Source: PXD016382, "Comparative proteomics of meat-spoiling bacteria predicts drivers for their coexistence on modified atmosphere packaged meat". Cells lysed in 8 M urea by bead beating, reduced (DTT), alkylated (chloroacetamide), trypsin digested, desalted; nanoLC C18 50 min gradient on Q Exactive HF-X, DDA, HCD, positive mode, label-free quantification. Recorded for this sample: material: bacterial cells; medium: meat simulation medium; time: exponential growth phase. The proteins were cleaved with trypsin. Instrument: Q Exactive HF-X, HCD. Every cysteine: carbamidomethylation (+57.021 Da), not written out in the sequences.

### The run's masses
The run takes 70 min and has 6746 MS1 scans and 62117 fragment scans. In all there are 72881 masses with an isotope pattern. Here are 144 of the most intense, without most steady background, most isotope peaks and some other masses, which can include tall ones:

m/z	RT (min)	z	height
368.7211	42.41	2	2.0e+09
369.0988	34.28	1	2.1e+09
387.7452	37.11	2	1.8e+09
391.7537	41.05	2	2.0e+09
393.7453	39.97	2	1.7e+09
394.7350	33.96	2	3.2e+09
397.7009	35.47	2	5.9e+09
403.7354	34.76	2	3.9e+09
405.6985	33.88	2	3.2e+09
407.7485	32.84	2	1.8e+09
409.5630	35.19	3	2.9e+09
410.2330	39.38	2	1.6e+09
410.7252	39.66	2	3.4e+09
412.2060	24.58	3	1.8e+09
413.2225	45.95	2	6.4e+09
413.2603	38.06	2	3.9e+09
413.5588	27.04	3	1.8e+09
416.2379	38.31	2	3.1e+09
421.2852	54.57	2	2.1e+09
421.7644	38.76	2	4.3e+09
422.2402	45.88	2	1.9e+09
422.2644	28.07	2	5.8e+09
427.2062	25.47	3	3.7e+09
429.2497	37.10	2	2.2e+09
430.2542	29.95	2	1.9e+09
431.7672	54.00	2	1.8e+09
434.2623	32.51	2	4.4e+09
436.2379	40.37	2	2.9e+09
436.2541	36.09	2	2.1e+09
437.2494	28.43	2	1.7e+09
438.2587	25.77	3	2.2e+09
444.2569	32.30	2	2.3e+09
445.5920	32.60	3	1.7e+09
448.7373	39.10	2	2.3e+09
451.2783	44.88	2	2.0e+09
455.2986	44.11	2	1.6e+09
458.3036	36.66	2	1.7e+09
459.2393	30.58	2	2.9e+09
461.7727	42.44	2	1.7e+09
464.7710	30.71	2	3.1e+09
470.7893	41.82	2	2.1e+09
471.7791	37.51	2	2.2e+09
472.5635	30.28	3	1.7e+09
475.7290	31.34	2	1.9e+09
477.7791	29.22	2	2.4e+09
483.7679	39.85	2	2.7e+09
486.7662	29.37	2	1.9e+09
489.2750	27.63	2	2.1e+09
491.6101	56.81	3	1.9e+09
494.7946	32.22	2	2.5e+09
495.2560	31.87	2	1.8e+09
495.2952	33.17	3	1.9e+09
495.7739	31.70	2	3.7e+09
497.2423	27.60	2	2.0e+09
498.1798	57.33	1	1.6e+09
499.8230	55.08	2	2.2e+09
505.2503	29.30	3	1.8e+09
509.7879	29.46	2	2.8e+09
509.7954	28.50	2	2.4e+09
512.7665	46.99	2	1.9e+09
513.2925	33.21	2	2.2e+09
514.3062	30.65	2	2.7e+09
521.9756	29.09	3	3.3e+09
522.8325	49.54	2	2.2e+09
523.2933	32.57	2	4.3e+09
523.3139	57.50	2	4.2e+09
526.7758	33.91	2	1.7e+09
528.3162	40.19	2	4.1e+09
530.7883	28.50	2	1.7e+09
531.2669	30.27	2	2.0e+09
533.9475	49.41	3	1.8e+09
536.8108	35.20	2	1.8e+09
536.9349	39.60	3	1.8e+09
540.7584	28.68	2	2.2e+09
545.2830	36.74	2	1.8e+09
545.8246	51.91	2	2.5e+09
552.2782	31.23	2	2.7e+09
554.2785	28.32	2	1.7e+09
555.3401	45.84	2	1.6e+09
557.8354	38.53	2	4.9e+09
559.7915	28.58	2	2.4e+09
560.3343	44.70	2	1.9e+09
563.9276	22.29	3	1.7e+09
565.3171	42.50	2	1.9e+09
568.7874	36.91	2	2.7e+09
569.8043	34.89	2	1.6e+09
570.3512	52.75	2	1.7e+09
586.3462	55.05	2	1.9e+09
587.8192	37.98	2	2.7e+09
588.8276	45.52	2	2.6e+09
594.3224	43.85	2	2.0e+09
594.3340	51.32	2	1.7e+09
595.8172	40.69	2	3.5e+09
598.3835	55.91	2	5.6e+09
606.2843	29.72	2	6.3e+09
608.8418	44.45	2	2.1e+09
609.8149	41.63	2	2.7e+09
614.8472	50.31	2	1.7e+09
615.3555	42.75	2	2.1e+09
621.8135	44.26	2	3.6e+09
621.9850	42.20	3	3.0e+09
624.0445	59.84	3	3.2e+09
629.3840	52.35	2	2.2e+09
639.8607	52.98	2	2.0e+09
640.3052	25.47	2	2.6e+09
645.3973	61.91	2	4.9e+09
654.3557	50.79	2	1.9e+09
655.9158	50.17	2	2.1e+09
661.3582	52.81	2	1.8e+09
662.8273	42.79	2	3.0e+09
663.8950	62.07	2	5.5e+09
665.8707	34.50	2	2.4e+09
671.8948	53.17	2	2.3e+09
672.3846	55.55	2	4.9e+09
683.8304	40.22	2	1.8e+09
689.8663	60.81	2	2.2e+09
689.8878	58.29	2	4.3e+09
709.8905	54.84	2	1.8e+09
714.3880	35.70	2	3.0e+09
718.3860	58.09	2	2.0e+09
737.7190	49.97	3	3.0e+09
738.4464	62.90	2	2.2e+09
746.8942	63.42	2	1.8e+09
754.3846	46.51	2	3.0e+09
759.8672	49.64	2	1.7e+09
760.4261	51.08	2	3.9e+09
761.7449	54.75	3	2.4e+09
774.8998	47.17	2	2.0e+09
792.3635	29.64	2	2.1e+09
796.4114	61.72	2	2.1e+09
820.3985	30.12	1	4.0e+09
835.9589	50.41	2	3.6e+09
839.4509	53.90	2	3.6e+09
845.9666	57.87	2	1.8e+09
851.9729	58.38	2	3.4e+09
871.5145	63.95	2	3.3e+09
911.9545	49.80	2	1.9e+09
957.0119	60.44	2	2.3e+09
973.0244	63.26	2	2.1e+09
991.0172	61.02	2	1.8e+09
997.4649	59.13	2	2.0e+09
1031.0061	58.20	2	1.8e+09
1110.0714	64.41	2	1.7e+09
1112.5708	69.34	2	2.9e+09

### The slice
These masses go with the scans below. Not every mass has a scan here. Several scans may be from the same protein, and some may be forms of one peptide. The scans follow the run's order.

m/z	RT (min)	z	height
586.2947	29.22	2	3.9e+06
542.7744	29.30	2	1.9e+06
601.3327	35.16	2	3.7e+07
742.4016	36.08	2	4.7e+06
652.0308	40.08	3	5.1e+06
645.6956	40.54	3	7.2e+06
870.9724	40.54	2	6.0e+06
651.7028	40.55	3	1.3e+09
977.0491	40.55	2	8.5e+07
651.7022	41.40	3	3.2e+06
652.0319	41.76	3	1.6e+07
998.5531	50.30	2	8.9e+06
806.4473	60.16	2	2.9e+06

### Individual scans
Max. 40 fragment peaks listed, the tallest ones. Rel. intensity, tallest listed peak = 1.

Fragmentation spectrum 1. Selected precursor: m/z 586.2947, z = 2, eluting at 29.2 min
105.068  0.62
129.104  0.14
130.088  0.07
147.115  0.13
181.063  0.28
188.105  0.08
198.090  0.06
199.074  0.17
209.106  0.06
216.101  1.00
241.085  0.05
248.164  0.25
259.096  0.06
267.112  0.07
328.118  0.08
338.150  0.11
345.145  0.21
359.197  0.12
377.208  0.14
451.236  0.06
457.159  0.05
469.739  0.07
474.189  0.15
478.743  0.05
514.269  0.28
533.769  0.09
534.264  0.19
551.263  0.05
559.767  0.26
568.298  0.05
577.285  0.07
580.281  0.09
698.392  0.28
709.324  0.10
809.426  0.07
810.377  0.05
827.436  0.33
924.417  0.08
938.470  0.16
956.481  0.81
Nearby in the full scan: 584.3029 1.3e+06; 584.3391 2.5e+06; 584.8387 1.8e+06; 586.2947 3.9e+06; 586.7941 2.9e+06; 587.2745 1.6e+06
Marked peaks:
129.104,y1-H2O
130.088,y1-NH3
147.115,y1
188.105,a2
198.090,b2-H2O
199.074,b2-NH3
209.106,AH internal
216.101,b2
241.085,EE-H2O internal
248.164,y2
259.096,EE internal
267.112,HE internal
328.118,b3-NH3
338.150,AHE internal
345.145,b3
359.197,y3-H2O
377.208,y3
451.236,EIAH internal
457.159,b4-NH3
469.739,y8-H2O^2
474.189,b4
478.743,y8^2
514.269,y4
533.769,y9-H2O^2
534.264,y9-NH3^2
577.285,prec-H2O^2
698.392,y6
809.426,y7-H2O
827.436,y7
924.417,b8
938.470,y8-H2O
956.481,y8
Candidate: SQEEIAHETK (prob. 99%)
Protein: Elongation factor Ts (tsf, A0A2R8A0E4)

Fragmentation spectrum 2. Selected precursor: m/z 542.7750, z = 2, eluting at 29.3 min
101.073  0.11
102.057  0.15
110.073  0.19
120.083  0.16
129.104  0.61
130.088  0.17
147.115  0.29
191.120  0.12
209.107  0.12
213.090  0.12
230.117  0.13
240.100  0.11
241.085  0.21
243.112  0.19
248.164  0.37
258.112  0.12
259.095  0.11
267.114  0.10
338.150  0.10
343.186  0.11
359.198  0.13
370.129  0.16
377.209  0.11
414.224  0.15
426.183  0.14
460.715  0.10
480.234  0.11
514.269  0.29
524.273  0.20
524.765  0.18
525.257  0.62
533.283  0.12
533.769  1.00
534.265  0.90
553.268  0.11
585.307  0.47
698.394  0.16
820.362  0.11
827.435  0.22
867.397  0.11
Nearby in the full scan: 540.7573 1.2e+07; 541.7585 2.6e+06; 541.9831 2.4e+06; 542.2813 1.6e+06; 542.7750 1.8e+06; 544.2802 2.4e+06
Compared with scan 1, this peptide measures about 87.04 Da lighter. The peaks in common include scan 1's y1, y2, y3, y4, y6 and y7. Moved by the same mass: that scan's b3 to 258.112 (b2 here).
Marked peaks:
101.073,a1
102.057,immonium E
110.073,immonium H
129.104,y1-H2O
130.088,y1-NH3
147.115,y1
209.107,AH internal
230.117,a2
240.100,b2-H2O
241.085,b2-NH3
248.164,y2
258.112,b2
259.095,EE internal
267.114,HE internal
338.150,AHE internal
359.198,y3-H2O
370.129,b3-NH3
377.209,y3
414.224,y7^2
460.715,b8-H2O^2
514.269,y4
533.769,prec-H2O^2
534.265,prec-NH3^2
553.268,b5-H2O
585.307,y5
698.394,y6
820.362,b7-NH3
827.435,y7
Candidate: QEEIAHETK (prob. 99%)
Protein: Elongation factor Ts (tsf, A0A2R8A0E4)

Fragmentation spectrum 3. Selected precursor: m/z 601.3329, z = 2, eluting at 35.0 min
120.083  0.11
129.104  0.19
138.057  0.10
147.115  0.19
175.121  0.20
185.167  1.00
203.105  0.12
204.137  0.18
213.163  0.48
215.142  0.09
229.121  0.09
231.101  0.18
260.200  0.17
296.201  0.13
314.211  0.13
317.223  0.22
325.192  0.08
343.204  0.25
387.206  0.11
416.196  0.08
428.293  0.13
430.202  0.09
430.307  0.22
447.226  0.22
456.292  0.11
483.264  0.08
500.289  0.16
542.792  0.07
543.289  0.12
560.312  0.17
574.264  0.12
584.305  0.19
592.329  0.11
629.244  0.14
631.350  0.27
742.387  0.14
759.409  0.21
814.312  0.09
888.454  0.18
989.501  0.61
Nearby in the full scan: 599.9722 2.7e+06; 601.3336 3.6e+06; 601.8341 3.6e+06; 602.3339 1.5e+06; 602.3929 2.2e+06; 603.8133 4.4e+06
Marked peaks:
129.104,y1-H2O
147.115,y1
185.167,a2
203.105,TE-CO internal
204.137,y2
213.163,b2
215.142,LT internal
231.101,TE internal
296.201,b3-H2O
314.211,b3
430.202,y4-NH3
447.226,y4
542.792,y10-H2O^2
543.289,y5-NH3
560.312,y5
592.329,prec-H2O^2
631.350,y6
742.387,y7-NH3
759.409,y7
888.454,y8
989.501,y9
Candidate: VLTEQALNEGK (prob. 99%)
Protein: Elongation factor Ts (tsf, A0A2R8A0E4)

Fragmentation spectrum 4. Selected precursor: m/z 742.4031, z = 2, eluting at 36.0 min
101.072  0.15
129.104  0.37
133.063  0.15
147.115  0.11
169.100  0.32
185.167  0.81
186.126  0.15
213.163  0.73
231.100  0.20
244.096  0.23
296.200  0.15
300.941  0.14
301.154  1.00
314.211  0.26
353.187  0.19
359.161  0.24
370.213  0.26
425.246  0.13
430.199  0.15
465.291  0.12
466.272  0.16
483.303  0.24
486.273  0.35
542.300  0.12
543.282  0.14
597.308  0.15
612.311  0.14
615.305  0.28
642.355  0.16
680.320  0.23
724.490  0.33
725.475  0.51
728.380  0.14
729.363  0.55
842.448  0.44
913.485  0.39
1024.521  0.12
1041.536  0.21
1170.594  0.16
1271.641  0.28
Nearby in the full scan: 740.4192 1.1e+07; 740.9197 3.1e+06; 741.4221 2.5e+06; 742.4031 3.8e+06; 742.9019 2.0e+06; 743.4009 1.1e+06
Against scan 3, this peptide measures about 282.14 Da heavier. Recurring here: scan 3's b2 and b3. Shifted by that mass: that scan's y2 to 486.273 (y5 here), y4 to 729.363 (y7 here), y5 to 842.448 (y8 here), y6 to 913.485 (y9 here), y7 to 1041.536 (y10 here).
Marked peaks:
101.072,immonium Q
133.063,y1
169.100,PA internal
185.167,a2
186.126,GK internal
213.163,b2
231.100,TE internal
244.096,NE internal
296.200,b3-H2O
301.154,y3
314.211,b3
359.161,TEQ internal
425.246,b4-H2O
430.199,TEQA internal
486.273,y5
597.308,y6-H2O
642.355,b6
729.363,y7
842.448,y8
913.485,y9
1024.521,y10-NH3
1041.536,y10
1170.594,y11
1271.641,y12
Candidate: VLTEQALNEGKPAN (prob. 99%)
Protein: Elongation factor Ts (tsf, A0A2R8A0E4)

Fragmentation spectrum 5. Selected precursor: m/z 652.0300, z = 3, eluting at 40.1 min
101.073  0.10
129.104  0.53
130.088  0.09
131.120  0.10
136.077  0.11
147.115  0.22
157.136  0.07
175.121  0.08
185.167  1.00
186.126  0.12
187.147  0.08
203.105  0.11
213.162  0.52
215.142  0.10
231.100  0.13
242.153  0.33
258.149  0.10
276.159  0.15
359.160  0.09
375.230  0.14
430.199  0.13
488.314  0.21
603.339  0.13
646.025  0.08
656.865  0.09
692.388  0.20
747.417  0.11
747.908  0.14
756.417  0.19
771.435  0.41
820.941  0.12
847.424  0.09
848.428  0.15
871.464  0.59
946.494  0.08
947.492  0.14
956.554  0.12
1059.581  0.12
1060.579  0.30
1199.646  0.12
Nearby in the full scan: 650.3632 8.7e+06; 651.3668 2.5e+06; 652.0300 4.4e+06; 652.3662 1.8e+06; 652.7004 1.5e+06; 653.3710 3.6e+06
Compared with scan 4, this peptide measures about 470.28 Da heavier. Shared peaks include that scan's b2. Shifted by that mass: scan 4's y1 to 603.339 (y5 here), y3 to 771.435 (y7 here), y5 to 956.554 (y9 here), y7 to 1199.646 (y11 here).
Marked peaks:
101.073,immonium Q
129.104,y1-H2O
130.088,y1-NH3
147.115,y1
185.167,a2
186.126,GK internal
187.147,LT-CO internal
203.105,TE-CO internal
213.162,b2
215.142,LT internal
231.100,TE internal
258.149,y2-H2O
276.159,y2
359.160,TEQ internal
375.230,y3
430.199,TEQA internal
488.314,y4
603.339,y5
646.025,prec-H2O^3
656.865,y12^2
692.388,y13^2
747.417,y14-H2O^2
747.908,y14-NH3^2
756.417,y14^2
771.435,y7
820.941,y15^2
871.464,y16^2
956.554,y9
1199.646,y11
Candidate: VLTEQALNEGKPAN[+0.9840]IVEK (prob. 98%)
Protein: Elongation factor Ts (tsf, A0A2R8A0E4)

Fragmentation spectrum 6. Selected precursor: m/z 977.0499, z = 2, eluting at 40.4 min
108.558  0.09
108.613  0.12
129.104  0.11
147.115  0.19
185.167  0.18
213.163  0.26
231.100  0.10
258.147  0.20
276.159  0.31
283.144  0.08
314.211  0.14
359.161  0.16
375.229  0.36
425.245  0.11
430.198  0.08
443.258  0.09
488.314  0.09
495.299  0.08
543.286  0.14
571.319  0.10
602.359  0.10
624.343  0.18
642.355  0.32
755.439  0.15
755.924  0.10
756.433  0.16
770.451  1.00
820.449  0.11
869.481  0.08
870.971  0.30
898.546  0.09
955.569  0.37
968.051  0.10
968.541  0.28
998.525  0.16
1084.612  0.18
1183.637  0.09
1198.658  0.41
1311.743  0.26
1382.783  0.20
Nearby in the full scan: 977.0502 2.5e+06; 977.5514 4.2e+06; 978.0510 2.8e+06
Compared with scan 5, the neutral mass is about 0.98 Da lighter. Recurring here: that scan's b2, y1, y2, y3 and y4. Moved by the same mass, divided by the ion's charge: scan 5's y5 to 602.359, y7 to 770.451, y9 to 955.569, y11 to 1198.658, y14^2 to 755.924.
Marked peaks:
129.104,y1-H2O
147.115,y1
185.167,a2
213.163,b2
231.100,TE internal
258.147,y2-H2O
276.159,y2
283.144,PAN internal
314.211,b3
359.161,TEQ internal
375.229,y3
425.245,b4-H2O
430.198,TEQA internal
443.258,b4
488.314,y4
495.299,PANIV internal
571.319,b5
602.359,y5
624.343,b6-H2O
642.355,b6
755.439,b7
755.924,y14^2
756.433,y14^2 isotope
770.451,y7
820.449,y15^2
869.481,b8
870.971,y16^2
898.546,y8
955.569,y9
968.051,prec-H2O^2
968.541,prec-NH3^2
998.525,b9
1084.612,y10
1183.637,b11
1198.658,y11
1311.743,y12
1382.783,y13
Candidate: VLTEQALNEGKPANIVEK (prob. 99%)
Protein: Elongation factor Ts (tsf, A0A2R8A0E4)

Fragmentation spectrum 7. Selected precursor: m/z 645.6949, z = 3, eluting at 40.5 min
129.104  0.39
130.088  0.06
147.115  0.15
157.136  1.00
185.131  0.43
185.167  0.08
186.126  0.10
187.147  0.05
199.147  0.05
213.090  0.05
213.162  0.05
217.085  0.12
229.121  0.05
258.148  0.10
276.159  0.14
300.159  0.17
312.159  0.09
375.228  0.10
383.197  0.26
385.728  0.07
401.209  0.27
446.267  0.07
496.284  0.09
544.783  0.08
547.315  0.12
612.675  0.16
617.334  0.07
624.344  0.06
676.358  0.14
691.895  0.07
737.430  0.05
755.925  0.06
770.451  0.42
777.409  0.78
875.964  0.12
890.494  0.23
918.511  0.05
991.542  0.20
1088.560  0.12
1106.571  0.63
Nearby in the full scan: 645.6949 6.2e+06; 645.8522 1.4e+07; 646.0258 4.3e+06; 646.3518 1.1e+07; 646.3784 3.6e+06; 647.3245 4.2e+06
Against scan 6, this peptide measures about 18.02 Da lighter. Shared peaks include scan 6's b2, y1, y2, y3, y7 and y14^2. Shifted by that mass: that scan's b6 to 624.344, b7 to 737.430.
Marked peaks:
129.104,y1-H2O
130.088,y1-NH3
147.115,y1
185.167,a2
213.162,b2
258.148,y2-H2O
276.159,y2
375.228,y3
385.728,y7^2
612.675,y17^3
624.344,b6
691.895,y13^2
737.430,b7
755.925,y14^2
770.451,y7
918.511,y17^2
Candidate: VLT[-18.0106]EQALNEGKPANIVEK (prob. 55%); else VLTE[-18.0106]QALNEGKPANIVEK (prob. 30%)
The site of the modification is ambiguous.
Protein: Elongation factor Ts (tsf, A0A2R8A0E4)

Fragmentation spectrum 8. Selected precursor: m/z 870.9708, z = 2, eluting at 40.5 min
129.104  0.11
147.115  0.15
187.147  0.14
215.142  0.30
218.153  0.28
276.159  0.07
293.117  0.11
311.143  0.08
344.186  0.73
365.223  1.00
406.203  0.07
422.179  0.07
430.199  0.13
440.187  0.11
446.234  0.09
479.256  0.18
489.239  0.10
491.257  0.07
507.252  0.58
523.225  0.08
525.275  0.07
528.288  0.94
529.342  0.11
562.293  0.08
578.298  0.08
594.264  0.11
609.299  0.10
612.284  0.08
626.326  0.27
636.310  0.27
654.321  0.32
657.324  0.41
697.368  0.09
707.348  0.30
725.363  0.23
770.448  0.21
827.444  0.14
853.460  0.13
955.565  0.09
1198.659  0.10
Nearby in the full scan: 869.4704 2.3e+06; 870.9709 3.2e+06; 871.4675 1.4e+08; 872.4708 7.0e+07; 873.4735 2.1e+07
Compared with scan 6, the neutral mass is about 212.16 Da lighter. The two peak together, so the shorter may have broken off the longer in the ion source. The peaks in common include scan 6's y1, y2, y7, y9 and y11. Shifted by that mass: scan 6's b6 to 430.199 (b4 here), b8 to 657.324 (b6 here).
Marked peaks:
129.104,y1-H2O
147.115,y1
276.159,y2
430.199,b4
525.275,b5-H2O
657.324,b6
770.448,y7
955.565,y9
1198.659,y11
Candidate: TEQALNEGKPANIVEK (prob. 90%)
Protein: Elongation factor Ts (tsf, A0A2R8A0E4)

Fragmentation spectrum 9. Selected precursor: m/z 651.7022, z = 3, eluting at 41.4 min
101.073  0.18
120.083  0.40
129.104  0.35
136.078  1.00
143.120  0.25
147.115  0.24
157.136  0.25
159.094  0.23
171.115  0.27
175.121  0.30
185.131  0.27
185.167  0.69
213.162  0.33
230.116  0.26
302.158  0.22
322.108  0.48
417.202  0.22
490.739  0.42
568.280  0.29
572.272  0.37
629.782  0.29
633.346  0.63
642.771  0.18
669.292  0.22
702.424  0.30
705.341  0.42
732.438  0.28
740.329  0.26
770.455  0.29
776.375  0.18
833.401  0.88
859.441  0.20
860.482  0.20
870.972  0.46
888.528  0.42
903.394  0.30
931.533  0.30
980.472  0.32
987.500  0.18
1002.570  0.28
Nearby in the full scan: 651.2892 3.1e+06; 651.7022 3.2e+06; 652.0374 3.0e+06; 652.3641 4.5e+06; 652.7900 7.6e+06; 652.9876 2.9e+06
The same neutral mass as scan 6, at another charge. Shared peaks include scan 6's b2, y1, y7 and y16^2.
Marked peaks:
147.115,y1
185.167,a2
213.162,b2
770.455,y7
870.972,y16^2
Candidate: VLTEQALNEGKPANIVEK (prob. 60%); else something else (prob. 40%)
Protein: Elongation factor Ts (tsf, A0A2R8A0E4), if the peptide is right

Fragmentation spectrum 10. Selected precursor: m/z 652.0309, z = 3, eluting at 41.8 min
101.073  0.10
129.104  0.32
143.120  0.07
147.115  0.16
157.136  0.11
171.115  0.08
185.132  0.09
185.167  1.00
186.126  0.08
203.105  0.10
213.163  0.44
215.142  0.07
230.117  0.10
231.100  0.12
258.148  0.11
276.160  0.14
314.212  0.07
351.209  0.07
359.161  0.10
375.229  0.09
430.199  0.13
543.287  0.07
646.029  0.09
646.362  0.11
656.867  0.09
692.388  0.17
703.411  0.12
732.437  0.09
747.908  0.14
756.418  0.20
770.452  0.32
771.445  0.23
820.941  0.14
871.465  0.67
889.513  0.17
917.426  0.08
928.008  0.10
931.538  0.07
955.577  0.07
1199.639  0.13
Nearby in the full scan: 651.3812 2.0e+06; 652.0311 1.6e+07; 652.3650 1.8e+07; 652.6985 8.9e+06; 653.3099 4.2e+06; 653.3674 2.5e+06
Same precursor as scan 5, but 2 min later. A modification may sit on another residue here, which would move the fragments between the two sites. The peaks in common include scan 5's y2, y3, y11, y12^2, y13^2, y14^2, y15^2 and y16^2.
Marked peaks:
101.073,immonium Q
129.104,y1-H2O
147.115,y1
157.136,AL-CO internal
185.132,AL internal
185.167,a2
186.126,GK internal
203.105,TE-CO internal
213.163,b2
215.142,LT internal
231.100,TE internal
258.148,y2-H2O
276.160,y2
314.212,b3
359.161,TEQ internal
375.229,y3
430.199,TEQA internal
646.029,prec-H2O^3
646.362,prec-H2O^3 isotope
656.867,y12^2
692.388,y13^2
747.908,y14-NH3^2
756.418,y14^2
770.452,y7
820.941,y15^2
871.465,y16^2
928.008,y17^2
955.577,y9
1199.639,y11
Candidate: VLTEQALN[+0.9840]EGKPANIVEK (prob. 95%)
Protein: Elongation factor Ts (tsf, A0A2R8A0E4)

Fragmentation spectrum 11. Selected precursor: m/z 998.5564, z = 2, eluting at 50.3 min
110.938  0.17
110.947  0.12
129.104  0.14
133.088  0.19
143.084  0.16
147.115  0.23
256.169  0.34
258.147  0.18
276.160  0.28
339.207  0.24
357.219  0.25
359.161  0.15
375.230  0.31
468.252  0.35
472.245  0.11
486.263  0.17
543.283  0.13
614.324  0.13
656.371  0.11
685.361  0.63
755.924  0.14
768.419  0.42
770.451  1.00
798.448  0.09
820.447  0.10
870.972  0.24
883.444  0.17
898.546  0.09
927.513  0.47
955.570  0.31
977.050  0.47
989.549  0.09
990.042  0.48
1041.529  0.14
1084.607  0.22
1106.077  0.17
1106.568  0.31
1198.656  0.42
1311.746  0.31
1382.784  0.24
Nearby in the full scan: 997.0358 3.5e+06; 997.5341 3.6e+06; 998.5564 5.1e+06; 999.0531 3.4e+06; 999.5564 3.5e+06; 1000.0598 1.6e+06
Relative to scan 6, the neutral mass is about 43.01 Da heavier. Shared peaks include scan 6's y9, y10, y11, y12, y13, y14^2, y15^2 and y16^2. Shifted by that mass: that scan's b2 to 256.169, b3 to 357.219, b4 to 486.263, b5 to 614.324, b6 to 685.361.
Marked peaks:
129.104,y1-H2O
143.084,b1
147.115,y1
256.169,b2
258.147,y2-H2O
276.160,y2
339.207,b3-H2O
357.219,b3
359.161,TEQ internal
375.230,y3
468.252,b4-H2O
472.245,LTEQ internal
486.263,b4
614.324,b5
656.371,y12^2
685.361,b6
755.924,y14^2
770.451,y7
798.448,b7
820.447,y15^2
870.972,y16^2
898.546,y8
927.513,y17^2
955.570,y9
989.549,prec-H2O^2
990.042,prec-NH3^2
1041.529,b9
1084.607,y10
1198.656,y11
1311.746,y12
1382.784,y13
Candidate: [+43.0058]-VLTEQALNEGKPANIVEK (prob. 90%)
Protein: Elongation factor Ts (tsf, A0A2R8A0E4)

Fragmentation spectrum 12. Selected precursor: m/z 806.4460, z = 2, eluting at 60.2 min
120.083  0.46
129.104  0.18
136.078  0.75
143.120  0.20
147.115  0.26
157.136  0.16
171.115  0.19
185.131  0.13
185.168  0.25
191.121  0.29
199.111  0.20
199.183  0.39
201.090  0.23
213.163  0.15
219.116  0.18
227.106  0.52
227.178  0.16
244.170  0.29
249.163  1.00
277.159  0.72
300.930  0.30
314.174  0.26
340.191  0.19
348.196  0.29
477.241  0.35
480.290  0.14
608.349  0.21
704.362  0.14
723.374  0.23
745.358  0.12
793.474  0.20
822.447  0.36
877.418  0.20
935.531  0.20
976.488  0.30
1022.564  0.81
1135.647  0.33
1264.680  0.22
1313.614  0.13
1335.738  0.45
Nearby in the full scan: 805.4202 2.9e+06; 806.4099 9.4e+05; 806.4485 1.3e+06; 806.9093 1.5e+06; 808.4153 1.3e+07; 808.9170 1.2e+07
Marked peaks:
120.083,immonium F
129.104,y1-H2O
136.078,immonium Y
147.115,y1
157.136,LA-CO internal
185.131,LA internal
185.168,LV-CO internal
201.090,AE internal
213.163,LV internal
249.163,a2
277.159,b2
314.174,LAE internal
348.196,b3
477.241,b4
480.290,y4
608.349,y5
723.374,y6
822.447,y7
935.531,y8
1022.564,y9
1135.647,y10
1335.738,y12
Candidate: YLAEISLVDQSFVK (prob. 99%)
Protein: Elongation factor Ts (tsf, A0A2R8A0E4)

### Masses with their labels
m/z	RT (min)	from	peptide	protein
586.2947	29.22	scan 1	SQEEIAHETK	tsf
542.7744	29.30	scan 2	QEEIAHETK	tsf
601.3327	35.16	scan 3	VLTEQALNEGK	tsf
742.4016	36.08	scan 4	VLTEQALNEGKPAN	tsf
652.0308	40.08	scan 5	VLTEQALNEGKPAN[+0.9840]IVEK	tsf
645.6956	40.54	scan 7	VLT[-18.0106]EQALNEGKPANIVEK (site uncertain)	tsf
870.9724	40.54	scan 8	TEQALNEGKPANIVEK	tsf
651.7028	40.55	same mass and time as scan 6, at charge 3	VLTEQALNEGKPANIVEK	tsf
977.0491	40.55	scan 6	VLTEQALNEGKPANIVEK	tsf
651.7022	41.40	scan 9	VLTEQALNEGKPANIVEK (uncertain)	tsf, if the peptide is right
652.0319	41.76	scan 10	VLTEQALN[+0.9840]EGKPANIVEK	tsf
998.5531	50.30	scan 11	[+43.0058]-VLTEQALNEGKPANIVEK	tsf
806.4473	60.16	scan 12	YLAEISLVDQSFVK	tsf

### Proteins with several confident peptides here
- Scans 1, 2, 3, 4, 5, 6, 7, 8, 10, 11 and 12: 7 peptides of Elongation factor Ts (tsf, A0A2R8A0E4). These scans cover residues 198-225 and 234-247 of its 293 residues. Scan 9 may belong here too.